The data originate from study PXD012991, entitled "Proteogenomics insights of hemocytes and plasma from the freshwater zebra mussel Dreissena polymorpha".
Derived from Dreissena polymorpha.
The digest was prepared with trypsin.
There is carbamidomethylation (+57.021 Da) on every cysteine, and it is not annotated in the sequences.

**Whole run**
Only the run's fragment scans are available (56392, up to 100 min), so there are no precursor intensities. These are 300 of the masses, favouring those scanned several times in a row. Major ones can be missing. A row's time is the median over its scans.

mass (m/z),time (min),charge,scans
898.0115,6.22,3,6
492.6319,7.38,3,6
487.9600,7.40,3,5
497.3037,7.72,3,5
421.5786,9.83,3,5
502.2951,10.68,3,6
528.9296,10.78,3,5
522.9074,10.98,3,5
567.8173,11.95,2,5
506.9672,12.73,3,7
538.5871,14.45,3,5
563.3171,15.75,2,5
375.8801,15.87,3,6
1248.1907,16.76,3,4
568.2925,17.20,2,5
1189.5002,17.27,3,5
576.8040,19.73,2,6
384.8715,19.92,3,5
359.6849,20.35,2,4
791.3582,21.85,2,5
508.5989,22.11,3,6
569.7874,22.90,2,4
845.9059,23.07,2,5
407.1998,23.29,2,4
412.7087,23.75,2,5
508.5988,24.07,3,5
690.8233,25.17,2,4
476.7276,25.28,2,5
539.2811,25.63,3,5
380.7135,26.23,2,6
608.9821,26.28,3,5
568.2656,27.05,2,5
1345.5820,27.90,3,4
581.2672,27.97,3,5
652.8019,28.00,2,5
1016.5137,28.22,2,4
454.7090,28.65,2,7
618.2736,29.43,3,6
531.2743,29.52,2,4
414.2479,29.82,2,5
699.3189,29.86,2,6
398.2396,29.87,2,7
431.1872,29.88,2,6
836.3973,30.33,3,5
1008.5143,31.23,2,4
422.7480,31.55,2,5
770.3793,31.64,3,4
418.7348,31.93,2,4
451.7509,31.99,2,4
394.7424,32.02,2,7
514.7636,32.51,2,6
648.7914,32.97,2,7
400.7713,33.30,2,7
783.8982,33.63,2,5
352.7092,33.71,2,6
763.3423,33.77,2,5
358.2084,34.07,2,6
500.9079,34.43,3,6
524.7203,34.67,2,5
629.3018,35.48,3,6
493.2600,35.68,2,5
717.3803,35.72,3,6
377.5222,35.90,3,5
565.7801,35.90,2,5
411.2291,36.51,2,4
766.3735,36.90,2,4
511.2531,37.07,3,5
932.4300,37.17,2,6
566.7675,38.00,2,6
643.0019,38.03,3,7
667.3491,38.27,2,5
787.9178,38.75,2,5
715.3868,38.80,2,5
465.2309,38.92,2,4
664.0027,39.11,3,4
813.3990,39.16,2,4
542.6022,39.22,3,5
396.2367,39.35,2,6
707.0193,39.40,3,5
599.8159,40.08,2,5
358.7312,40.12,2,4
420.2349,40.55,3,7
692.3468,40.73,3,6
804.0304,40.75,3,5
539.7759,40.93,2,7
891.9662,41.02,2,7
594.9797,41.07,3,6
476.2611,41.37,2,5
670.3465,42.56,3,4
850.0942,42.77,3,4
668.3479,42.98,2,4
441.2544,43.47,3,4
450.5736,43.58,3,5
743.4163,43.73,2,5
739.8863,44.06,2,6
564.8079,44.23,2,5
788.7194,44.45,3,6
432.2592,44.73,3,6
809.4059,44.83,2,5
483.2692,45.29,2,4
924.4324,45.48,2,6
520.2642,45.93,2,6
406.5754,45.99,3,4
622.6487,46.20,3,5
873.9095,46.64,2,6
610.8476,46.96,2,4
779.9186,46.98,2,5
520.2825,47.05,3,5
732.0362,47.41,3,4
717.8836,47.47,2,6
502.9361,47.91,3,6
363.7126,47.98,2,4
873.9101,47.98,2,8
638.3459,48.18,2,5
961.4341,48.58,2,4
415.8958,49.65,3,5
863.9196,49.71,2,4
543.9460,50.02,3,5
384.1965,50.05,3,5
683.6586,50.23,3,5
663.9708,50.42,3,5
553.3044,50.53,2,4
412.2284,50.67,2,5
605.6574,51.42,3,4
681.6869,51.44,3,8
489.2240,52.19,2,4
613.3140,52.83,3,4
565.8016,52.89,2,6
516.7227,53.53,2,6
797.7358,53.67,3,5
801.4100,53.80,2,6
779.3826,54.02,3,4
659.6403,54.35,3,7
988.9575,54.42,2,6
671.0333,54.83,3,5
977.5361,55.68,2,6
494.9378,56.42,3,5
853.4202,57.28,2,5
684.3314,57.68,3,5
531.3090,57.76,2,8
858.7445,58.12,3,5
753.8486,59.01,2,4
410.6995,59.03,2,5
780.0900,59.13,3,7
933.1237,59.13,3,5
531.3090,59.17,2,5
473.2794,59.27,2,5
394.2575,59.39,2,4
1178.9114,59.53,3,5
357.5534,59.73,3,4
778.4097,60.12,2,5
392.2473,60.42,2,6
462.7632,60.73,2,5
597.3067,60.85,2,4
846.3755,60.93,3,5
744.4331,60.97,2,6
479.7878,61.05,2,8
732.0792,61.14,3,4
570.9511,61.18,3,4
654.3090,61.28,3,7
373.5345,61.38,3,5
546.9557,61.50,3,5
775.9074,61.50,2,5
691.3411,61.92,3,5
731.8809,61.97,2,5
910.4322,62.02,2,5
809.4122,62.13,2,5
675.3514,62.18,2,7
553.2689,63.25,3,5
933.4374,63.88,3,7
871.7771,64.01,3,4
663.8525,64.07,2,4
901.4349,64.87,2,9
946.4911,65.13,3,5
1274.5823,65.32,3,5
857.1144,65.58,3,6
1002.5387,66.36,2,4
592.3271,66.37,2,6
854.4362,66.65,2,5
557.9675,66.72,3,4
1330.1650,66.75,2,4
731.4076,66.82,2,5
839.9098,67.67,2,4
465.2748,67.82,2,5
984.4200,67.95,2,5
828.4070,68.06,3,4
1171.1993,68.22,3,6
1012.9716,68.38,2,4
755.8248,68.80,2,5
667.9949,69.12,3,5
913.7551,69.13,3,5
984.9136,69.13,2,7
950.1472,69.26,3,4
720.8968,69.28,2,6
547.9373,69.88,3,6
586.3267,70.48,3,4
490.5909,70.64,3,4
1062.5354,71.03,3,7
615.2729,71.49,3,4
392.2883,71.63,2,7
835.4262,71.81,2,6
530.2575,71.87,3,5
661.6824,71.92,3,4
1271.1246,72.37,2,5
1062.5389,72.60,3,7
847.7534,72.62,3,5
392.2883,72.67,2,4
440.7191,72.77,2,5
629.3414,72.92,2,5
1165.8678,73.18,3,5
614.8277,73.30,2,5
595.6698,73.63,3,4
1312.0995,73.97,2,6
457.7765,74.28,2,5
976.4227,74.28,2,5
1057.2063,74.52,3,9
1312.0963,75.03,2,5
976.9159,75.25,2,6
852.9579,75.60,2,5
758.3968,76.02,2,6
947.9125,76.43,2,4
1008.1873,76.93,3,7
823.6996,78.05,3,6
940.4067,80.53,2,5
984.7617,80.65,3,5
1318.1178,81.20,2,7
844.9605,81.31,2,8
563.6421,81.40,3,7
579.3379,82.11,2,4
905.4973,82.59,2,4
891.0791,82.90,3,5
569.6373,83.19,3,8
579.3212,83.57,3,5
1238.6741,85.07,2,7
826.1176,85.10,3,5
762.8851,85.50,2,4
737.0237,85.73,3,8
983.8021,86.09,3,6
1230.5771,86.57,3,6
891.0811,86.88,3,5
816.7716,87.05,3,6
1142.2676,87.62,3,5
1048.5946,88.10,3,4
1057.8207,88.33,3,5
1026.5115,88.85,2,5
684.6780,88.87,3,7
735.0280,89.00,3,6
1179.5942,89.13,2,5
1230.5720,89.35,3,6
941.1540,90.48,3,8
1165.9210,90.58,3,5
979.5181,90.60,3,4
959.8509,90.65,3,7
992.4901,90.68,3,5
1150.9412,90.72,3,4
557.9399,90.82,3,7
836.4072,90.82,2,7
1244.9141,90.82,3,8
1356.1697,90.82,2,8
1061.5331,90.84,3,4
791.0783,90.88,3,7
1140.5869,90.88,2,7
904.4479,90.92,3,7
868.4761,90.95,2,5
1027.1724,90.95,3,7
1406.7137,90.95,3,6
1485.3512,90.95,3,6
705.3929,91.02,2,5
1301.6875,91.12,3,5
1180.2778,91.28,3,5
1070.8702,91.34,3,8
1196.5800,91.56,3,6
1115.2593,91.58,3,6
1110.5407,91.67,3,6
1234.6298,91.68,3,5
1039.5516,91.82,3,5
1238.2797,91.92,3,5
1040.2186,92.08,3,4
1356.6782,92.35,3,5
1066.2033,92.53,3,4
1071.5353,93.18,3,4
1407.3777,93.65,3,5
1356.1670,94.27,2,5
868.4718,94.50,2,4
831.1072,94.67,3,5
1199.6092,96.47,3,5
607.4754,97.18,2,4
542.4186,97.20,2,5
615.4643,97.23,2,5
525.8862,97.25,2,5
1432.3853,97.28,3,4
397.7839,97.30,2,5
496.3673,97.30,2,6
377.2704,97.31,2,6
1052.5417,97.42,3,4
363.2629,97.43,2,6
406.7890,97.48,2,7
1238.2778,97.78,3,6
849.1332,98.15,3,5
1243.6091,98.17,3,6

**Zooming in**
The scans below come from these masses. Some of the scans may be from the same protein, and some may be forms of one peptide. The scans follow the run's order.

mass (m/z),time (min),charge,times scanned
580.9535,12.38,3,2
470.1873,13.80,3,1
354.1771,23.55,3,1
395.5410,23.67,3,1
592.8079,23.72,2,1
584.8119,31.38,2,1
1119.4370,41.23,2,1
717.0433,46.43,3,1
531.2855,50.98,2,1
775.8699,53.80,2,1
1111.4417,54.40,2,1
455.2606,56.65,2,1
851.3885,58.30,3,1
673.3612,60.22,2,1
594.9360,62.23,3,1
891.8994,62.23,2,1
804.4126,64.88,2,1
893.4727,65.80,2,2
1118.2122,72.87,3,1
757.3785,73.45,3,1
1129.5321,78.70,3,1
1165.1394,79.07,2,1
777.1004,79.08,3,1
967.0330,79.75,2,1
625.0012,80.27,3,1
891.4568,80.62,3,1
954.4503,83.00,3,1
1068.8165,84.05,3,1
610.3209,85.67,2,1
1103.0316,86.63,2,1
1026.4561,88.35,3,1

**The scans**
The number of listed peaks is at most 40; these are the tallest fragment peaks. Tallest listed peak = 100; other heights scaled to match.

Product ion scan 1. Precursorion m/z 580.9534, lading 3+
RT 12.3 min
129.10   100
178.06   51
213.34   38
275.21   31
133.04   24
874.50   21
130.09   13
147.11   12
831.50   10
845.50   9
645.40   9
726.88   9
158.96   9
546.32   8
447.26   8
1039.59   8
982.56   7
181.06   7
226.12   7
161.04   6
Top candidate: CQGGNNAGHTVVVGDKK (99%)
From: Adenylosuccinate synthetase (DPMN_101298, A0A9D4R8Z8)
Annotated peaks: 129.10 -> y1-H2O, 130.09 -> y1-NH3, 133.04 -> a1, 147.11 -> y1, 275.21 -> y2, 447.26 -> y4, 546.32 -> y5, 645.40 -> y6, 726.88 -> y15++, 845.50 -> y8, 982.56 -> y9, 1039.59 -> y10

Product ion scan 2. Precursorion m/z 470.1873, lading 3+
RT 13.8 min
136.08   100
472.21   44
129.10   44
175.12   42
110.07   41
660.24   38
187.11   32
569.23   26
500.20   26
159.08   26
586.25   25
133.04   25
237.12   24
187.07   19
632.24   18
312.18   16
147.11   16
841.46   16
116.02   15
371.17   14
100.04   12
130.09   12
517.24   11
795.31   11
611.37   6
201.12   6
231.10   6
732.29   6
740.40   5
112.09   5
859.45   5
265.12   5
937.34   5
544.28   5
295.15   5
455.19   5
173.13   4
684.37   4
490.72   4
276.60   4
Top candidate: [Acetyl]-GDRECYNCHR (99%)
From: CCHC-type domain-containing protein (DPMN_000110, A0A9D4RP81)
Annotated peaks: 100.04 -> b1, 110.07 -> imm(H), 112.09 -> imm(R-NH3), 133.04 -> imm(C(cam)), 136.08 -> imm(Y), 175.12 -> y1, 187.07 -> a2, 295.15 -> y2-NH3, 312.18 -> y2, 371.17 -> b3, 455.19 -> y3-NH3, 472.21 -> y3, 500.20 -> b4, 569.23 -> y4-NH3, 586.25 -> y4, 632.24 -> a5, 660.24 -> b5, 732.29 -> y5-NH3, 937.34 -> b7

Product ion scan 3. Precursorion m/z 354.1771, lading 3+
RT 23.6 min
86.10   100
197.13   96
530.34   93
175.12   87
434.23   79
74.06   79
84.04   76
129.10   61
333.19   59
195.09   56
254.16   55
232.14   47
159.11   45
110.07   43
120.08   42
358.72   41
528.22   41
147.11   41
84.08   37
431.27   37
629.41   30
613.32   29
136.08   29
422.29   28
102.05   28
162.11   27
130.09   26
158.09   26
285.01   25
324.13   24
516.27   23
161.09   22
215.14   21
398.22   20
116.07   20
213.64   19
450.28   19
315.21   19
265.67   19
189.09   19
Top candidate: GHEFGVTTGR (99%)
From: Adenylosuccinate synthetase (DPMN_101298, A0A9D4R8Z8)
Annotated peaks: 74.06 -> imm(T), 84.04 -> imm(E-H2O), 102.05 -> imm(E), 110.07 -> imm(H), 120.08 -> imm(F), 158.09 -> y1-NH3, 175.12 -> y1, 195.09 -> b2, 232.14 -> y2, 324.13 -> b3, 333.19 -> y3, 434.23 -> y4, 528.22 -> b5

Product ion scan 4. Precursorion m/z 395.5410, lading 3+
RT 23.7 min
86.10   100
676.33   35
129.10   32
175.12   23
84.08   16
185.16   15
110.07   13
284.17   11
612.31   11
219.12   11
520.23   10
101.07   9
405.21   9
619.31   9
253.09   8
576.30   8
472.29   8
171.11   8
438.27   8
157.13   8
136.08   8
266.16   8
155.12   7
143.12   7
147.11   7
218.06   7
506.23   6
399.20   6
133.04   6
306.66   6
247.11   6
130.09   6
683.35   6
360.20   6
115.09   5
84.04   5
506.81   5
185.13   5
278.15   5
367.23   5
Top candidate: M[Oxidation]VLAAAGGVDHK (99%)
From: Mitochondrial-processing peptidase subunit beta (DPMN_120797, A0A9D4JT09)
Annotated peaks: 84.08 -> imm(K-NH3), 86.10 -> imm(L/I), 110.07 -> imm(H), 129.10 -> y1-H2O, 130.09 -> y1-NH3, 147.11 -> y1, 157.13 -> internal-LA-CO, 185.13 -> internal-LA, 219.12 -> a2, 247.11 -> b2, 253.09 -> internal-DH, 266.16 -> y2-H2O, 278.15 -> y5++, 284.17 -> y2, 306.66 -> y6++, 360.20 -> b3, 367.23 -> b4-CH4SO, 399.20 -> y3, 438.27 -> b5-CH4SO, 612.31 -> y6, 683.35 -> y7

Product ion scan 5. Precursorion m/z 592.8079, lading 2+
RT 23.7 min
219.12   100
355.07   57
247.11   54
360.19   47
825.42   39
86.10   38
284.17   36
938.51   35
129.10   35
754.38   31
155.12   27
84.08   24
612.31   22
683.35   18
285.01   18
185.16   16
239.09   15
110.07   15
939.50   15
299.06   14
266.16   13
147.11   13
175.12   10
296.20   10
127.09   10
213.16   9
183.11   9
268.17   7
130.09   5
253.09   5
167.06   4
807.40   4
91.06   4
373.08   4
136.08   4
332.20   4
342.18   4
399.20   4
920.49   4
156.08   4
Same neutral mass as scan 4, in a different charge state and at about the same time. Shared peaks include scan 4's b2, b3, y1, y2, y3, y6 and y7.
Top candidate: M[Oxidation]VLAAAGGVDHK (99%)
From: Mitochondrial-processing peptidase subunit beta (DPMN_120797, A0A9D4JT09)
Annotated peaks: 84.08 -> imm(K-NH3), 86.10 -> imm(L/I), 110.07 -> imm(H), 129.10 -> y1-H2O, 130.09 -> y1-NH3, 147.11 -> y1, 183.11 -> b2-CH4SO, 185.16 -> internal-VL-CO, 213.16 -> internal-VL, 219.12 -> a2, 247.11 -> b2, 253.09 -> internal-DH, 266.16 -> y2-H2O, 284.17 -> y2, 296.20 -> b3-CH4SO, 332.20 -> a3, 342.18 -> y7++, 360.19 -> b3, 399.20 -> y3, 612.31 -> y6, 683.35 -> y7, 754.38 -> y8, 825.42 -> y9, 920.49 -> y10-H2O, 938.51 -> y10

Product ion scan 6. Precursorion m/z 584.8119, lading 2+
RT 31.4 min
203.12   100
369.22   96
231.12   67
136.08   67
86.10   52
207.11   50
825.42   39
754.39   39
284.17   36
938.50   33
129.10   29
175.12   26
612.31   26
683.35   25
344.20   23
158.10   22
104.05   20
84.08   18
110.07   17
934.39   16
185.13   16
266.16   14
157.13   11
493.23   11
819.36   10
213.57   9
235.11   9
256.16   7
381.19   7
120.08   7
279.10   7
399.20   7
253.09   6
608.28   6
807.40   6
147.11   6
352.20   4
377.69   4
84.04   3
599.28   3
Relative to scan 4, this peptide measures about 15.99 Da lighter. Shared peaks include scan 4's y1, y2, y3, y6 and y7. Moved by the same mass: scan 4's b2 to 231.12, b3 to 344.20.
Top candidate: MVLAAAGGVDHK (99%)
From: Mitochondrial-processing peptidase subunit beta (DPMN_120797, A0A9D4JT09)
Annotated peaks: 84.08 -> imm(K-NH3), 86.10 -> imm(L/I), 104.05 -> imm(M), 110.07 -> imm(H), 129.10 -> y1-H2O, 147.11 -> y1, 157.13 -> internal-LA-CO, 185.13 -> internal-LA, 203.12 -> a2, 231.12 -> b2, 253.09 -> internal-DH, 256.16 -> internal-LAA, 266.16 -> y2-H2O, 284.17 -> y2, 344.20 -> b3, 377.69 -> y8++, 381.19 -> y3-H2O, 399.20 -> y3, 612.31 -> y6, 683.35 -> y7, 754.39 -> y8, 807.40 -> y9-H2O, 825.42 -> y9, 938.50 -> y10

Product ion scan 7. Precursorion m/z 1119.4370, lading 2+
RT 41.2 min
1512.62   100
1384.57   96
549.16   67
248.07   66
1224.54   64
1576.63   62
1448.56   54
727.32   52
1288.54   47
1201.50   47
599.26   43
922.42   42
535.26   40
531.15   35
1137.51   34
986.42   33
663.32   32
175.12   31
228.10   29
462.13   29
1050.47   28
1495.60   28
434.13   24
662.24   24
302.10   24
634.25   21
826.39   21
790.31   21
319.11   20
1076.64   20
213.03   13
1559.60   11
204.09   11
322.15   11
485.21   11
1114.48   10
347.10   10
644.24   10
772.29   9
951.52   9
Top candidate: SCADDIQCSSQCVQNYM[Oxidation]R (99%)
From: lysozyme (DPMN_180272, A0A9D4EFK7)
Annotated peaks: 175.12 -> y1, 248.07 -> b2, 302.10 -> internal-ADD, 319.11 -> b3, 322.15 -> y2, 347.10 -> internal-CAD, 434.13 -> b4, 462.13 -> internal-CADD, 485.21 -> y3, 531.15 -> b5-H2O, 535.26 -> y4-CH4SO, 549.16 -> b5, 599.26 -> y4, 634.25 -> a6, 644.24 -> b6-H2O, 662.24 -> b6, 663.32 -> y5-CH4SO, 727.32 -> y5, 772.29 -> b7-H2O, 790.31 -> b7, 826.39 -> y6, 922.42 -> y7-CH4SO, 986.42 -> y7, 1050.47 -> y8-CH4SO, 1114.48 -> y8, 1137.51 -> y9-CH4SO, 1201.50 -> y9, 1224.54 -> y10-CH4SO, 1288.54 -> y10, 1384.57 -> y11-CH4SO, 1448.56 -> y11, 1559.60 -> y12-NH3, 1576.63 -> y12

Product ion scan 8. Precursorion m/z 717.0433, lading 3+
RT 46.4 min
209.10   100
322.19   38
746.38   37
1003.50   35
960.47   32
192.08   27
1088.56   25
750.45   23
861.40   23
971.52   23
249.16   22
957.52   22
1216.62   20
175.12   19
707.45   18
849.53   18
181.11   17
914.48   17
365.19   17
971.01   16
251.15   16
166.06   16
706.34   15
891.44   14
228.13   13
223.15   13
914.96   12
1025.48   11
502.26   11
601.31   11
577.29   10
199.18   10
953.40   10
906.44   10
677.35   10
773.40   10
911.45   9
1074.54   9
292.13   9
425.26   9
Top candidate: AHIVFDLHQKVDGLQESGR (99%)
From: Adenylosuccinate synthetase (DPMN_101298, A0A9D4R8Z8)
Annotated peaks: 175.12 -> y1, 181.11 -> a2, 209.10 -> b2, 223.15 -> internal-HI-CO, 251.15 -> internal-HI, 322.19 -> b3, 677.35 -> y12++, 746.38 -> y7, 861.40 -> y8, 960.47 -> y9, 971.01 -> y17++, 1088.56 -> y10, 1216.62 -> y11

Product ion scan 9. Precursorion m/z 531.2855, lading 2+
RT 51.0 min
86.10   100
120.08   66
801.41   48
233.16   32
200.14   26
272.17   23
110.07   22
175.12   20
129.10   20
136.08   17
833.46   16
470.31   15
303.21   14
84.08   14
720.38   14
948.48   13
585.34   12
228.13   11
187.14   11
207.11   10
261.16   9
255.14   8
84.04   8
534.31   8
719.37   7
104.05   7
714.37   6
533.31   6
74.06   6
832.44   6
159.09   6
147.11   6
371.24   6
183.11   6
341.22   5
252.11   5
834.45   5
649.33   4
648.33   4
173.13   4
Top candidate: IFSEDVVPR (99%)
From: NAD-dependent protein deacetylase (DPMN_094825, A0A9D4L5E3)
Annotated peaks: 84.04 -> imm(E-H2O), 86.10 -> imm(L/I), 120.08 -> imm(F), 175.12 -> y1, 233.16 -> a2, 255.14 -> y2-NH3, 261.16 -> b2, 272.17 -> y2, 371.24 -> y3, 470.31 -> y4, 585.34 -> y5, 714.37 -> y6, 801.41 -> y7, 948.48 -> y8

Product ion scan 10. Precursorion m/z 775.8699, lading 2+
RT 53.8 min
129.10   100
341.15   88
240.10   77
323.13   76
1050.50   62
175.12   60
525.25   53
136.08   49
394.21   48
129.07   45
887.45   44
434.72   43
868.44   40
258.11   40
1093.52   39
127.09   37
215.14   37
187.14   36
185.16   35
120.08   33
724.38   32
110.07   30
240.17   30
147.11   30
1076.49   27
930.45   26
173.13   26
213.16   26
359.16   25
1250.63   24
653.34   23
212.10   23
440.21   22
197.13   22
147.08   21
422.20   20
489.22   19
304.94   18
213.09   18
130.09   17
Top candidate: not identified

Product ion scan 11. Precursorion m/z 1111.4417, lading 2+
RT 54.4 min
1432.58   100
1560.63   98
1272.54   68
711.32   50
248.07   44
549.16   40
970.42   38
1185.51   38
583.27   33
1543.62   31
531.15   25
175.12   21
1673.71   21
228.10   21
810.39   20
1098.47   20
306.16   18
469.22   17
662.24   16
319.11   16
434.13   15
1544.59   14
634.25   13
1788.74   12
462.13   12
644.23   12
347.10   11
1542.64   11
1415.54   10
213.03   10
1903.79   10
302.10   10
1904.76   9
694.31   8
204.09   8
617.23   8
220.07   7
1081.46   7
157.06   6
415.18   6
Against scan 7, this peptide measures about 15.99 Da lighter. Shared peaks include scan 7's b2, b3, b4, b5, b6 and y1. Moved by the same mass: scan 7's y2 to 306.16, y3 to 469.22, y4 to 583.27, y5 to 711.32, y6 to 810.39.
Top candidate: SCADDIQCSSQCVQNYMR (99%)
From: lysozyme (DPMN_180272, A0A9D4EFK7)
Annotated peaks: 175.12 -> y1, 220.07 -> a2, 248.07 -> b2, 302.10 -> internal-ADD, 306.16 -> y2, 319.11 -> b3, 347.10 -> internal-CAD, 415.18 -> internal-ADDI, 434.13 -> b4, 462.13 -> internal-CADD, 469.22 -> y3, 531.15 -> b5-H2O, 549.16 -> b5, 583.27 -> y4, 634.25 -> a6, 644.23 -> b6-H2O, 662.24 -> b6, 711.32 -> y5, 810.39 -> y6, 970.42 -> y7, 1081.46 -> y8-NH3, 1098.47 -> y8, 1185.51 -> y9, 1272.54 -> y10, 1415.54 -> y11-NH3, 1432.58 -> y11, 1542.64 -> y12-H2O, 1543.62 -> y12-NH3, 1560.63 -> y12, 1673.71 -> y13, 1788.74 -> y14

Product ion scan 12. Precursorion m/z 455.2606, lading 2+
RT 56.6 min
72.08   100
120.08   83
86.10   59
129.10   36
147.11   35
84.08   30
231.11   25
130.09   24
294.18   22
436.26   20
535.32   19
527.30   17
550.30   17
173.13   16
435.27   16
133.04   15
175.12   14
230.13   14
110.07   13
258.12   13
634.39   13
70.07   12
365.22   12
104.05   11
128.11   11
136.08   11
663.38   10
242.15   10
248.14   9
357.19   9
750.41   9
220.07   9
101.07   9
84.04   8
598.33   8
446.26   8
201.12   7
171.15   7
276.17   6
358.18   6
Top candidate: QFVVAAFK (90%)
From: GDP-mannose 4,6-dehydratase (DPMN_070452, A0A9D3Z673)
Annotated peaks: 72.08 -> imm(V), 84.04 -> imm(Q-NH3), 84.08 -> imm(K-NH3), 101.07 -> a1, 120.08 -> imm(F), 129.10 -> y1-H2O, 130.09 -> y1-NH3, 147.11 -> y1, 242.15 -> internal-VAA, 248.14 -> a2, 258.12 -> b2-H2O, 276.17 -> y2-H2O, 294.18 -> y2, 357.19 -> b3-H2O, 358.18 -> b3-NH3, 365.22 -> y3, 436.26 -> y4, 446.26 -> p-H2O++, 527.30 -> b5-H2O, 535.32 -> y5, 598.33 -> b6-H2O, 634.39 -> y6
Probable second peptide in the scan: CSIDFLR (2+), giving 175.12 -> y1, 435.27 -> y3, 550.30 -> y4, 663.38 -> y5, 750.41 -> y6

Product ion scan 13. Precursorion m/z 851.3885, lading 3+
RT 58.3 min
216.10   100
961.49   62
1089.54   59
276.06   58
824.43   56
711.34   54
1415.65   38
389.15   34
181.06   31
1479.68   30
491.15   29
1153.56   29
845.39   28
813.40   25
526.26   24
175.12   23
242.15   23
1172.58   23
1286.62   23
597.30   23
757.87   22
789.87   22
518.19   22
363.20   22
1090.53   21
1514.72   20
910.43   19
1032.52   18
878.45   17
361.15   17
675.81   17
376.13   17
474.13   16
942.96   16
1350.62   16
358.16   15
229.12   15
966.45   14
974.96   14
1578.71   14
Top candidate: SQCDIELQVENM[Oxidation]GAHLNAYTSR (99%)
From: Mitochondrial-processing peptidase subunit beta (DPMN_120797, A0A9D4JT09)
Annotated peaks: 175.12 -> y1, 216.10 -> b2, 229.12 -> internal-DI, 242.15 -> internal-LQ, 276.06 -> internal-CD, 358.16 -> internal-DIE, 363.20 -> y3, 376.13 -> b3, 389.15 -> internal-CDI, 474.13 -> b4-NH3, 491.15 -> b4, 518.19 -> internal-CDIE, 526.26 -> y4, 597.30 -> y5, 675.81 -> y12++, 711.34 -> y6, 757.87 -> y14-CH4SO++, 789.87 -> y14++, 824.43 -> y7, 845.39 -> p-H2O+++, 878.45 -> y16-CH4SO++, 910.43 -> y16++, 942.96 -> y17-CH4SO++, 961.49 -> y8, 966.45 -> y17-NH3++, 974.96 -> y17++, 1032.52 -> y9, 1089.54 -> y10, 1172.58 -> y11-CH4SO, 1286.62 -> y12-CH4SO, 1350.62 -> y12, 1479.68 -> y13, 1514.72 -> y14-CH4SO, 1578.71 -> y14

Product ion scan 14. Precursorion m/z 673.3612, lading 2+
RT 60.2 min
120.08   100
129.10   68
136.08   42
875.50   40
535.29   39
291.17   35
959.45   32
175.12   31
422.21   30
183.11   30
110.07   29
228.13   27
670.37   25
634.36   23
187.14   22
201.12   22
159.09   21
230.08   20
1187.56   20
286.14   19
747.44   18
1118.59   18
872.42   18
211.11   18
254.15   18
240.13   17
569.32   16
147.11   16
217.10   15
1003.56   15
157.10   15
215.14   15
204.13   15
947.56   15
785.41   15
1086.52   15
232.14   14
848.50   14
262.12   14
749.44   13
Top candidate: LNDGAGAIVLMSGK (99%)
From: acetyl-CoA C-acetyltransferase (DPMN_055698, A0A9D4CQF0)
Annotated peaks: 129.10 -> y1-H2O, 147.11 -> y1, 204.13 -> y2, 211.11 -> b2-NH3, 228.13 -> b2, 291.17 -> y3, 422.21 -> y4, 535.29 -> y5, 634.36 -> y6, 747.44 -> y7, 875.50 -> y9, 1003.56 -> y11, 1118.59 -> y12

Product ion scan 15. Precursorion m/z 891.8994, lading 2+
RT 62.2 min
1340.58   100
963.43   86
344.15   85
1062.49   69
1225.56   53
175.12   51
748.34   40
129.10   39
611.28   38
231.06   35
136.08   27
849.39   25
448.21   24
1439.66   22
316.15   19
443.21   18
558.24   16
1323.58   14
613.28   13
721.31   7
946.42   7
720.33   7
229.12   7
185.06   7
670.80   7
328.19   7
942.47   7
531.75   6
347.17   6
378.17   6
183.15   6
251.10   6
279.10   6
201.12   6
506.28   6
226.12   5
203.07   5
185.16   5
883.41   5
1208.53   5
Top candidate: DDLVDYVNTHYTGDR (99%)
From: Mitochondrial-processing peptidase subunit beta (DPMN_120797, A0A9D4JT09)
Annotated peaks: 136.08 -> imm(Y), 175.12 -> y1, 201.12 -> internal-DL-CO, 203.07 -> a2, 229.12 -> internal-DL, 231.06 -> b2, 251.10 -> internal-DY-CO, 279.10 -> internal-DY, 316.15 -> a3, 328.19 -> internal-DLV, 344.15 -> b3, 347.17 -> y3, 378.17 -> internal-VDY, 443.21 -> b4, 448.21 -> y4, 531.75 -> y9++, 558.24 -> b5, 611.28 -> y5, 613.28 -> y10++, 670.80 -> y11++, 720.33 -> y12++, 721.31 -> b6, 748.34 -> y6, 849.39 -> y7, 963.43 -> y8, 1062.49 -> y9, 1208.53 -> y10-NH3, 1225.56 -> y10, 1323.58 -> y11-NH3, 1340.58 -> y11, 1439.66 -> y12

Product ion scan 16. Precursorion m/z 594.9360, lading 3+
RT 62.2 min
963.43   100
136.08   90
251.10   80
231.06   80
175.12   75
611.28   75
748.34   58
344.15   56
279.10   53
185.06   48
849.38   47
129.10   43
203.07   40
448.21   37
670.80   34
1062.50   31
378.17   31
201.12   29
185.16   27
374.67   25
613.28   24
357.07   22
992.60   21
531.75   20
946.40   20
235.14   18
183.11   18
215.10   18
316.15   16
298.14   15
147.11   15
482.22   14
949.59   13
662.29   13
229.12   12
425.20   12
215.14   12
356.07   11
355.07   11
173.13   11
Same neutral mass as scan 15, at another charge and at about the same time. The peaks in common include scan 15's y5, y6, y7, y8, y9, y9++, y10++ and y11++.
Top candidate: DDLVDYVNTHYTGDR (99%)
From: Mitochondrial-processing peptidase subunit beta (DPMN_120797, A0A9D4JT09)
Annotated peaks: 136.08 -> imm(Y), 175.12 -> y1, 201.12 -> internal-DL-CO, 203.07 -> a2, 215.10 -> internal-VD, 229.12 -> internal-DL, 231.06 -> b2, 251.10 -> internal-DY-CO, 279.10 -> internal-DY, 316.15 -> a3, 344.15 -> b3, 374.67 -> y6++, 378.17 -> internal-VDY, 425.20 -> y7++, 448.21 -> y4, 482.22 -> y8++, 531.75 -> y9++, 611.28 -> y5, 613.28 -> y10++, 662.29 -> y11-NH3++, 670.80 -> y11++, 748.34 -> y6, 849.38 -> y7, 946.40 -> y8-NH3, 963.43 -> y8, 1062.50 -> y9

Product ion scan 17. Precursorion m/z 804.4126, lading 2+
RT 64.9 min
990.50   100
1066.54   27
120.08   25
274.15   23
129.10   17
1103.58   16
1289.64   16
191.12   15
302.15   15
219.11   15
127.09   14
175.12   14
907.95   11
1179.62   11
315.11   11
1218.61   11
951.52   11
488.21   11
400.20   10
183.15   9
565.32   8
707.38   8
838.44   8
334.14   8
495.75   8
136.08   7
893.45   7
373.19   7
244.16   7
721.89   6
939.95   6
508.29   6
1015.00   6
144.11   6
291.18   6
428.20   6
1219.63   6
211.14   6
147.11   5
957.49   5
Top candidate: K[Carbamyl]FADLPGEAQAYVR (70%) / [Carbamyl]-KFADLPGEAQAYVR (10%) / anything else (20%)
From: Adenylosuccinate synthetase (DPMN_101298, A0A9D4R8Z8), if the peptide is right
Annotated peaks, taking the likeliest candidate: 120.08 -> imm(F), 136.08 -> imm(Y), 144.11 -> a1, 175.12 -> y1, 183.15 -> internal-LP-CO, 191.12 -> internal-FA-CO, 211.14 -> internal-LP, 219.11 -> internal-FA, 291.18 -> a2, 302.15 -> b2-NH3, 334.14 -> internal-FAD, 373.19 -> b3-NH3, 488.21 -> b4-NH3, 495.75 -> y9++, 707.38 -> y6, 893.45 -> y8, 990.50 -> y9, 1103.58 -> y10, 1218.61 -> y11, 1289.64 -> y12

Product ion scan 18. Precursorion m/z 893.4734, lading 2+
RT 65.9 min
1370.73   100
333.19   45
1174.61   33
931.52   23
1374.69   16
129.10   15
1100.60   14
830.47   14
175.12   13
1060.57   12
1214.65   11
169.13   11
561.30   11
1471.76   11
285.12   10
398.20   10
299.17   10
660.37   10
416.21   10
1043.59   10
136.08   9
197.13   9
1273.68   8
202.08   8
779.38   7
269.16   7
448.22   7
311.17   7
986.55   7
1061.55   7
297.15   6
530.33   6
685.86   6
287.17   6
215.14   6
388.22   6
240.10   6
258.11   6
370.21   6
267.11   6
Top candidate: GLAGICNGGGGASAILIER (90%)
From: acetyl-CoA C-acetyltransferase (DPMN_055698, A0A9D4CQF0)
Annotated peaks: 175.12 -> y1, 299.17 -> b4, 530.33 -> y4, 986.55 -> y10, 1043.59 -> y11, 1100.60 -> y12, 1214.65 -> y13, 1374.69 -> y14

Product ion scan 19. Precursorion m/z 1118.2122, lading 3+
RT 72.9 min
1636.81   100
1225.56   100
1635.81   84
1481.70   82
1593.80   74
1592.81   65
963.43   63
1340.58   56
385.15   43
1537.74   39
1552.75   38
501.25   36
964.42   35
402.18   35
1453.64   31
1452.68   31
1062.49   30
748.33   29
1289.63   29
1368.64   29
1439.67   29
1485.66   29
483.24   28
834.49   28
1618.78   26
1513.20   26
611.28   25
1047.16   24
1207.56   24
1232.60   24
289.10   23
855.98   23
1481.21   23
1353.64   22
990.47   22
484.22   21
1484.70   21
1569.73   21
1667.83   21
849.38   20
Compared with scan 16, this peptide measures about 1569.83 Da heavier. The peaks in common include that scan's y5, y6, y7, y8 and y9.
Top candidate: TILGPTENIM[Oxidation]SIQRDDLVDYVNTHYTGDR (90%)
From: Mitochondrial-processing peptidase subunit beta (DPMN_120797, A0A9D4JT09)
Annotated peaks: 402.18 -> internal-THY, 611.28 -> y5, 748.33 -> y6, 849.38 -> y7, 963.43 -> y8, 1062.49 -> y9, 1207.56 -> y20++, 1225.56 -> y10, 1340.58 -> y11, 1439.67 -> y12, 1452.68 -> y25-CH4SO++, 1481.21 -> y26-CH4SO++, 1484.70 -> y25++, 1513.20 -> y26++, 1537.74 -> y27-CH4SO++, 1552.75 -> y13, 1569.73 -> y27++, 1667.83 -> b15-H2O

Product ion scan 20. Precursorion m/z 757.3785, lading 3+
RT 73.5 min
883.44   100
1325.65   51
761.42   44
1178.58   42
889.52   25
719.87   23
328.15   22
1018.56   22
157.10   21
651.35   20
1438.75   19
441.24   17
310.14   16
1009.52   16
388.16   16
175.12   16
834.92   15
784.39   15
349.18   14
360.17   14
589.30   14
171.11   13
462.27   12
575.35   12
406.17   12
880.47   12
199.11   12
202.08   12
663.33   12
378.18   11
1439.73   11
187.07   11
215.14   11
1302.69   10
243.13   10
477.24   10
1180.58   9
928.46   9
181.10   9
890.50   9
Top candidate: VGSGGFPTELFCEKGELLSSR (99%)
From: Adenylosuccinate synthetase (DPMN_101298, A0A9D4R8Z8)
Annotated peaks: 157.10 -> b2, 171.11 -> internal-PT-CO, 175.12 -> y1, 181.10 -> internal-PT-H2O, 187.07 -> internal-GE, 199.11 -> internal-PT, 202.08 -> internal-GSG, 215.14 -> internal-EL-CO, 243.13 -> internal-EL, 310.14 -> internal-PTE-H2O, 328.15 -> internal-PTE, 349.18 -> y3, 441.24 -> internal-PTEL, 462.27 -> y4, 575.35 -> y5, 663.33 -> y11++, 719.87 -> y12++, 761.42 -> y7, 784.39 -> y13++, 834.92 -> y14++, 883.44 -> y15++, 889.52 -> y8, 1018.56 -> y9, 1178.58 -> y10, 1325.65 -> y11, 1438.75 -> y12

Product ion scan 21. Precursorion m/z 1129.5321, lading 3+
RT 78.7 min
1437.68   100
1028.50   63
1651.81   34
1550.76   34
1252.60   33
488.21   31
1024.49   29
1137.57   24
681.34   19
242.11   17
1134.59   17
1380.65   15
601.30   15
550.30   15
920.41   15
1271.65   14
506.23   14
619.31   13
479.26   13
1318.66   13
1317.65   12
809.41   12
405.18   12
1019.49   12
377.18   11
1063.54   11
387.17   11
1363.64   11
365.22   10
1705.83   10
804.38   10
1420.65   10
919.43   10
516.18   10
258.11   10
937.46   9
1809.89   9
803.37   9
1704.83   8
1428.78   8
Top candidate: EM[Oxidation]QEVDMNQQEVVFDYLHATAYQGTPLGR selected as M+1 (50%) / anything else (50%)
From: Mitochondrial-processing peptidase subunit beta (DPMN_120797, A0A9D4JT09), if the peptide is right
Annotated peaks: 516.18 -> b4-H2O, 1063.54 -> y10, 1134.59 -> y11, 1271.65 -> y12, 1809.89 -> y16

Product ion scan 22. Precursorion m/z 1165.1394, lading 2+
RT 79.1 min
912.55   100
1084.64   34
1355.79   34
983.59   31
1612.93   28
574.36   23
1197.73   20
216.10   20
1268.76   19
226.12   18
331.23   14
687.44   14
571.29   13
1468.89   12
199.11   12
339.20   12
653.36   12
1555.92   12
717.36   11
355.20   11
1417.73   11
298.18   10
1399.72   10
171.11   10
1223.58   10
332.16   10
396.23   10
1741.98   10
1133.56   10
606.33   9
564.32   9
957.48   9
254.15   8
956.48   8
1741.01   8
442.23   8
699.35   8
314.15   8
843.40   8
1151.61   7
Top candidate: TPVGSFQGSLSALTAPQLGSVAIK (99%)
From: acetyl-CoA C-acetyltransferase (DPMN_055698, A0A9D4CQF0)
Annotated peaks: 171.11 -> a2, 199.11 -> b2, 226.12 -> internal-PQ, 254.15 -> internal-PVG, 298.18 -> b3, 331.23 -> y3, 339.20 -> internal-PQL, 355.20 -> b4, 396.23 -> internal-PQLG, 442.23 -> b5, 571.29 -> b6-H2O, 574.36 -> y6, 687.44 -> y7, 699.35 -> b7-H2O, 717.36 -> b7, 843.40 -> b9-H2O, 912.55 -> y9, 956.48 -> b10-H2O, 957.48 -> b10-NH3, 983.59 -> y10, 1084.64 -> y11, 1197.73 -> y12, 1268.76 -> y13, 1355.79 -> y14, 1399.72 -> b15-H2O, 1417.73 -> b15, 1468.89 -> y15, 1555.92 -> y16, 1612.93 -> y17, 1741.01 -> y18

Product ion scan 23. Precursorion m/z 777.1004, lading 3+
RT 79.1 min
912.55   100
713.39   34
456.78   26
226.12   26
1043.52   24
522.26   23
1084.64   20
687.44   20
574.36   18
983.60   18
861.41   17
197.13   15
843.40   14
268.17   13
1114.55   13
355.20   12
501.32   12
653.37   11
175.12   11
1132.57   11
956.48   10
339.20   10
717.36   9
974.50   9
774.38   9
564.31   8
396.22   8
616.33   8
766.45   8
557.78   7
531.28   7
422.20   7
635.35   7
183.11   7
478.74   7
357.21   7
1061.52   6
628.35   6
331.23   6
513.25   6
The same neutral mass as scan 22, at another charge and at about the same time. Shared peaks include that scan's b4, b7, y3, y6, y7, y9, y10 and y11.
Top candidate: TPVGSFQGSLSALTAPQLGSVAIK (98%)
From: acetyl-CoA C-acetyltransferase (DPMN_055698, A0A9D4CQF0)
Annotated peaks: 197.13 -> internal-PV, 226.12 -> internal-PQ, 331.23 -> y3, 339.20 -> internal-PQL, 355.20 -> b4, 396.22 -> internal-PQLG, 456.78 -> y9++, 574.36 -> y6, 687.44 -> y7, 717.36 -> b7, 774.38 -> b8, 843.40 -> b9-H2O, 861.41 -> b9, 912.55 -> y9, 956.48 -> b10-H2O, 974.50 -> b10, 983.60 -> y10, 1043.52 -> b11-H2O, 1061.52 -> b11, 1084.64 -> y11, 1114.55 -> b12-H2O, 1132.57 -> b12

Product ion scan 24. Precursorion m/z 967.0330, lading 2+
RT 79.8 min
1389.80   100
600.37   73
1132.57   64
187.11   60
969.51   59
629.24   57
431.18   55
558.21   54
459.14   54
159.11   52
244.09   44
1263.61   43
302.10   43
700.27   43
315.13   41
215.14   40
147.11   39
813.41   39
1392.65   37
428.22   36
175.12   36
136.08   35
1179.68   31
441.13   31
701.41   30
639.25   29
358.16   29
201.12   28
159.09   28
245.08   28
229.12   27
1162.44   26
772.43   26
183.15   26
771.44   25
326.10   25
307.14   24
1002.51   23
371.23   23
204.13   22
Top candidate: SVEDLPLTITYTPISVGK (90%)
From: Lipid scramblase CLPTM1L (DPMN_057495, A0A9D4C0A5)
Annotated peaks: 136.08 -> imm(Y), 147.11 -> y1, 159.11 -> a2, 187.11 -> b2, 204.13 -> y2, 358.16 -> internal-EDL, 431.18 -> b4, 600.37 -> y6, 1389.80 -> y13
Probable second peptide in the scan: IAQDLEMYGVNYFEIK (2+), giving 428.22 -> b4, 1132.57 -> y9, 1263.61 -> y10, 1392.65 -> y11

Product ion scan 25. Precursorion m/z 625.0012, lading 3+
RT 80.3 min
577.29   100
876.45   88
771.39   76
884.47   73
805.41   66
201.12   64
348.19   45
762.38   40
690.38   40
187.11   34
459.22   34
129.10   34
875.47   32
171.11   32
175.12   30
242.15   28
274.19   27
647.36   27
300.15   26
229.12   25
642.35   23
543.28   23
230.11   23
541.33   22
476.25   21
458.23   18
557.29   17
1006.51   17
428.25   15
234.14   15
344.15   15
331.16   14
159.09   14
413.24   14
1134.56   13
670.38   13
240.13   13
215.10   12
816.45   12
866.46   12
Top candidate: DVEKAVEILADITQNSK (99%)
From: Mitochondrial-processing peptidase subunit beta (DPMN_120797, A0A9D4JT09)
Annotated peaks: 129.10 -> y1-H2O, 171.11 -> internal-AV, 187.11 -> a2, 201.12 -> internal-VE-CO, 215.10 -> b2, 229.12 -> internal-VE, 230.11 -> y4-NH3++, 234.14 -> y2, 300.15 -> internal-AVE, 331.16 -> y3-NH3, 344.15 -> b3, 348.19 -> y3, 413.24 -> internal-AVEI, 428.25 -> internal-VEKA, 458.23 -> y4-H2O, 459.22 -> y4-NH3, 476.25 -> y4, 543.28 -> b5, 577.29 -> y5, 642.35 -> b6, 690.38 -> y6, 771.39 -> b7, 805.41 -> y7, 866.46 -> b8-H2O, 876.45 -> y8, 884.47 -> b8

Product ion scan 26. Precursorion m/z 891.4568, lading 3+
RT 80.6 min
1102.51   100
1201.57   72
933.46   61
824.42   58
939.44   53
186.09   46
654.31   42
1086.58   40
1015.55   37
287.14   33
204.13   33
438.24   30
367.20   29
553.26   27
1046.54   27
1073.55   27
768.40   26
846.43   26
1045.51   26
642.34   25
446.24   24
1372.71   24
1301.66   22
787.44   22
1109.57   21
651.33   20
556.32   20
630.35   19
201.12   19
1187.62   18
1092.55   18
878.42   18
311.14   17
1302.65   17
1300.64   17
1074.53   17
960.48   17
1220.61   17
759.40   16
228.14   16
Top candidate: GQTPYGKVELLDAVVYDGLTDAYGK (99%)
From: acetyl-CoA C-acetyltransferase (DPMN_055698, A0A9D4CQF0)
Annotated peaks: 186.09 -> b2, 204.13 -> y2, 287.14 -> b3, 367.20 -> y3, 438.24 -> y4, 553.26 -> y5, 642.34 -> b12-H2O++, 651.33 -> b12++, 654.31 -> y6, 824.42 -> y8, 939.44 -> y9, 960.48 -> b9, 1073.55 -> b10, 1102.51 -> y10, 1201.57 -> y11, 1300.64 -> y12, 1301.66 -> b12, 1372.71 -> b13

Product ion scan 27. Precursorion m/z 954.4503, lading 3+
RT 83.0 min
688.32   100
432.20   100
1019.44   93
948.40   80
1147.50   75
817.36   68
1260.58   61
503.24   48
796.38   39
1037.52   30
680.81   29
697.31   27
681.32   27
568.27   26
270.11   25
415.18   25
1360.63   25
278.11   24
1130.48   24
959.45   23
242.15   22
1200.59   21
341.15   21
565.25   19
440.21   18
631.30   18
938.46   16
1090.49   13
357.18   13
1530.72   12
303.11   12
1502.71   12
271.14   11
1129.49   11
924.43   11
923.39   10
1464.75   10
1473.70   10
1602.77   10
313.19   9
Top candidate: AGIPGDAVQEVYMGNVLQAMEGQAPCR (99%)
From: acetyl-CoA C-acetyltransferase (DPMN_055698, A0A9D4CQF0)
Annotated peaks: 242.15 -> b3, 270.11 -> internal-PGD, 271.14 -> internal-GNV, 303.11 -> internal-MGN, 313.19 -> internal-LQA, 341.15 -> internal-PGDA, 357.18 -> internal-VQE, 415.18 -> y3-NH3, 432.20 -> y3, 440.21 -> internal-PGDAV, 503.24 -> y4, 565.25 -> y10-H2O++, 568.27 -> internal-PGDAVQ, 631.30 -> y5, 688.32 -> y6, 817.36 -> y7, 938.46 -> b10, 948.40 -> y8, 1019.44 -> y9, 1037.52 -> b11, 1129.49 -> y10-H2O, 1130.48 -> y10-NH3, 1147.50 -> y10, 1200.59 -> b12, 1260.58 -> y11, 1473.70 -> y13, 1530.72 -> y14

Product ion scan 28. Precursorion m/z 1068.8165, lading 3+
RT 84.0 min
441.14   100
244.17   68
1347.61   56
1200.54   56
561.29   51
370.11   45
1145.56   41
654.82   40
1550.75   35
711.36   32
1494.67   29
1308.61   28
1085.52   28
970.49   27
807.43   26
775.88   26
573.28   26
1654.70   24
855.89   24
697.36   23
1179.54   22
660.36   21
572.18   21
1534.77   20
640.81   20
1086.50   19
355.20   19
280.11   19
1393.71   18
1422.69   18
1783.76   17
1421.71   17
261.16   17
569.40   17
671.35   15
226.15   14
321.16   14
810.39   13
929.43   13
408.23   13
Top candidate: KEEQRPTFEYLECFFDDYFVSTEPK (90%)
From: Serine-threonine/tyrosine-protein kinase catalytic domain-containing protein (DPMN_083916, A0A9D3YC84)
Annotated peaks: 226.15 -> y2-H2O, 244.17 -> y2, 355.20 -> y3-H2O, 561.29 -> y5, 573.28 -> b9++, 654.82 -> b10++, 660.36 -> y6, 671.35 -> b5, 711.36 -> b11++, 775.88 -> b12++, 807.43 -> y7, 855.89 -> b13++, 929.43 -> b14++, 970.49 -> y8, 1085.52 -> y9, 1145.56 -> b9, 1200.54 -> y10, 1308.61 -> b10, 1347.61 -> y11, 1393.71 -> a11, 1421.71 -> b11, 1494.67 -> y12, 1550.75 -> b12, 1654.70 -> y13, 1783.76 -> y14

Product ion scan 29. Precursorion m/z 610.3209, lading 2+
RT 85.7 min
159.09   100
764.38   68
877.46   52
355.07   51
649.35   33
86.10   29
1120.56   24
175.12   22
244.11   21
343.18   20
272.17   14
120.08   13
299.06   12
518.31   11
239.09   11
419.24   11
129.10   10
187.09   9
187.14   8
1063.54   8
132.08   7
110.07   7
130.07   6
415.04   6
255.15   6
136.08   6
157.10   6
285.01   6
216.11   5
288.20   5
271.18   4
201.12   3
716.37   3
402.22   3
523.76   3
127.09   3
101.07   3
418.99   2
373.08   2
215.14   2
Top candidate: VGWLDMVMLR (99%)
From: Adenylosuccinate synthetase (DPMN_101298, A0A9D4R8Z8)
Annotated peaks: 86.10 -> imm(L/I), 129.10 -> a2, 157.10 -> b2, 159.09 -> imm(W), 175.12 -> y1, 216.11 -> internal-GW-CO, 244.11 -> internal-GW, 271.18 -> y2-NH3, 288.20 -> y2, 343.18 -> b3, 402.22 -> y3-NH3, 419.24 -> y3, 518.31 -> y4, 523.76 -> y8-NH3++, 649.35 -> y5, 764.38 -> y6, 877.46 -> y7, 1063.54 -> y8, 1120.56 -> y9

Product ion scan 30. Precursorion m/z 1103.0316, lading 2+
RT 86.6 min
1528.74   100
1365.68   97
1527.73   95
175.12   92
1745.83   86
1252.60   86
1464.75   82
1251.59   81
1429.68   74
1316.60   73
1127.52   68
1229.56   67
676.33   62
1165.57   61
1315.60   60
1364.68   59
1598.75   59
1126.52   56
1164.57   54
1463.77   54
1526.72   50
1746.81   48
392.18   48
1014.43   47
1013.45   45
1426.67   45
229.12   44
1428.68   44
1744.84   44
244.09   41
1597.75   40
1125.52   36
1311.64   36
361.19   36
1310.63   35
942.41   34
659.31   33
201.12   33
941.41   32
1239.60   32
Top candidate: DLYANTVLSGGTTM[Oxidation]FSGIADR (40%) / anything else (60%)
Annotated peaks: 175.12 -> y1, 201.12 -> a2, 229.12 -> b2, 361.19 -> y3, 392.18 -> b3, 1164.57 -> y12-CH4SO, 1165.57 -> y12-CH4SO 13C, 1251.59 -> y13-CH4SO, 1252.60 -> y13-CH4SO 13C, 1315.60 -> y13, 1316.60 -> y13 13C, 1364.68 -> y14-CH4SO, 1365.68 -> y14-CH4SO 13C, 1428.68 -> y14, 1429.68 -> y14 13C, 1527.73 -> y15, 1528.74 -> y15 13C

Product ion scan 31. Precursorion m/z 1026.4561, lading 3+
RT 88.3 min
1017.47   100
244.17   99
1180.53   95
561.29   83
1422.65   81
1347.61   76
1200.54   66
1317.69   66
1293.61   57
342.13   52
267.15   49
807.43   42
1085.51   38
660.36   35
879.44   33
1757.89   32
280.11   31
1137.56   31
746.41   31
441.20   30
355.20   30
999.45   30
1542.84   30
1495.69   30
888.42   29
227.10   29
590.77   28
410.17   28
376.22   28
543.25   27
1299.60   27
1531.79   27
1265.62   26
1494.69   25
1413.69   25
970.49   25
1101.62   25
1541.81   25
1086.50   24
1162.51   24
Top candidate: EEQRPTFEYLECFFDDYFVSTEPK selected as M+1 (99%)
From: Serine-threonine/tyrosine-protein kinase catalytic domain-containing protein (DPMN_083916, A0A9D3YC84)
Annotated peaks: 227.10 -> internal-EP, 244.17 -> y2, 355.20 -> y3-H2O, 543.25 -> b4, 561.29 -> y5, 590.77 -> b9++, 660.36 -> y6, 807.43 -> y7, 888.42 -> b7, 970.49 -> y8, 999.45 -> b8-H2O, 1017.47 -> b8, 1085.51 -> y9, 1162.51 -> b9-H2O, 1180.53 -> b9, 1200.54 -> y10, 1265.62 -> a10, 1293.61 -> b10, 1347.61 -> y11, 1422.65 -> b11, 1494.69 -> y12, 1495.69 -> y12 13C

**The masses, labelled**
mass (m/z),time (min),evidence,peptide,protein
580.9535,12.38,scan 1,CQGGNNAGHTVVVGDKK,Adenylosuccinate synthetase (A0A9D4R8Z8)
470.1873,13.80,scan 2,[Acetyl]-GDRECYNCHR,CCHC-type domain-containing protein (A0A9D4RP81)
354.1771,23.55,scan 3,GHEFGVTTGR,Adenylosuccinate synthetase (A0A9D4R8Z8)
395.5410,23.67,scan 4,M[Oxidation]VLAAAGGVDHK,Mitochondrial-processing peptidase subunit beta (A0A9D4JT09)
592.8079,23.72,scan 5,M[Oxidation]VLAAAGGVDHK,Mitochondrial-processing peptidase subunit beta (A0A9D4JT09)
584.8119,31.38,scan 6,MVLAAAGGVDHK,Mitochondrial-processing peptidase subunit beta (A0A9D4JT09)
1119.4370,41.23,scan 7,SCADDIQCSSQCVQNYM[Oxidation]R,lysozyme (A0A9D4EFK7)
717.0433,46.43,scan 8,AHIVFDLHQKVDGLQESGR,Adenylosuccinate synthetase (A0A9D4R8Z8)
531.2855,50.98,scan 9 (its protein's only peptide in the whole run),IFSEDVVPR,NAD-dependent protein deacetylase (A0A9D4L5E3) (rests on one peptide)
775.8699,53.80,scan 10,no label,-
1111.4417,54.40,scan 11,SCADDIQCSSQCVQNYMR,lysozyme (A0A9D4EFK7)
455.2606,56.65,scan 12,QFVVAAFK,"GDP-mannose 4,6-dehydratase (A0A9D3Z673)"
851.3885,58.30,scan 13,SQCDIELQVENM[Oxidation]GAHLNAYTSR,Mitochondrial-processing peptidase subunit beta (A0A9D4JT09)
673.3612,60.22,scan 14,LNDGAGAIVLMSGK,acetyl-CoA C-acetyltransferase (A0A9D4CQF0)
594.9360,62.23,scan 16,DDLVDYVNTHYTGDR,Mitochondrial-processing peptidase subunit beta (A0A9D4JT09)
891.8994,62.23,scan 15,DDLVDYVNTHYTGDR,Mitochondrial-processing peptidase subunit beta (A0A9D4JT09)
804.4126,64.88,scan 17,K[Carbamyl]FADLPGEAQAYVR (uncertain),"Adenylosuccinate synthetase (A0A9D4R8Z8), if the peptide is right"
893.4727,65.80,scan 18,GLAGICNGGGGASAILIER,acetyl-CoA C-acetyltransferase (A0A9D4CQF0)
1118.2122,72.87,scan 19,TILGPTENIM[Oxidation]SIQRDDLVDYVNTHYTGDR,Mitochondrial-processing peptidase subunit beta (A0A9D4JT09)
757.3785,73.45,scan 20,VGSGGFPTELFCEKGELLSSR,Adenylosuccinate synthetase (A0A9D4R8Z8)
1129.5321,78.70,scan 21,EM[Oxidation]QEVDMNQQEVVFDYLHATAYQGTPLGR selected as M+1 (uncertain),"Mitochondrial-processing peptidase subunit beta (A0A9D4JT09), if the peptide is right"
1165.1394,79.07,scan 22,TPVGSFQGSLSALTAPQLGSVAIK,acetyl-CoA C-acetyltransferase (A0A9D4CQF0)
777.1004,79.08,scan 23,TPVGSFQGSLSALTAPQLGSVAIK,acetyl-CoA C-acetyltransferase (A0A9D4CQF0)
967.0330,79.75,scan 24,SVEDLPLTITYTPISVGK,Lipid scramblase CLPTM1L (A0A9D4C0A5)
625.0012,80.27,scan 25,DVEKAVEILADITQNSK,Mitochondrial-processing peptidase subunit beta (A0A9D4JT09)
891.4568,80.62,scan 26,GQTPYGKVELLDAVVYDGLTDAYGK,acetyl-CoA C-acetyltransferase (A0A9D4CQF0)
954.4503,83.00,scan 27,AGIPGDAVQEVYMGNVLQAMEGQAPCR,acetyl-CoA C-acetyltransferase (A0A9D4CQF0)
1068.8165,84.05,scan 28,KEEQRPTFEYLECFFDDYFVSTEPK,Serine-threonine/tyrosine-protein kinase catalytic domain-containing protein (A0A9D3YC84)
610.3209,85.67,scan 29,VGWLDMVMLR,Adenylosuccinate synthetase (A0A9D4R8Z8)
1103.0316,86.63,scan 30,DLYANTVLSGGTTM[Oxidation]FSGIADR (only a guess),-
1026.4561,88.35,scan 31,EEQRPTFEYLECFFDDYFVSTEPK selected as M+1,Serine-threonine/tyrosine-protein kinase catalytic domain-containing protein (A0A9D3YC84)

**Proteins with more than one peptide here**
- Scans 1, 3, 8, 20 and 29: 5 peptides of Adenylosuccinate synthetase (DPMN_101298, A0A9D4R8Z8). These scans cover residues 69-85, 140-158, 307-337 and 341-350 of its 446 residues. Scan 17 may belong here too.
- Scans 4, 5, 6, 13, 15, 16, 19 and 25: 5 peptides of Mitochondrial-processing peptidase subunit beta (DPMN_120797, A0A9D4JT09). These scans cover residues 106-127, 140-156 and 201-241 of its 352 residues. Scan 21 may belong here too.
- Scans 14, 18, 22, 23, 26 and 27: 5 peptides of acetyl-CoA C-acetyltransferase (DPMN_055698, A0A9D4CQF0). These scans cover residues 39-62, 68-94, 155-179, 274-287 and 396-414 of its 415 residues.
- Scans 28 and 31: 2 peptides of Serine-threonine/tyrosine-protein kinase catalytic domain-containing protein (DPMN_083916, A0A9D3YC84). These scans cover residues 45-69 of its 74 residues.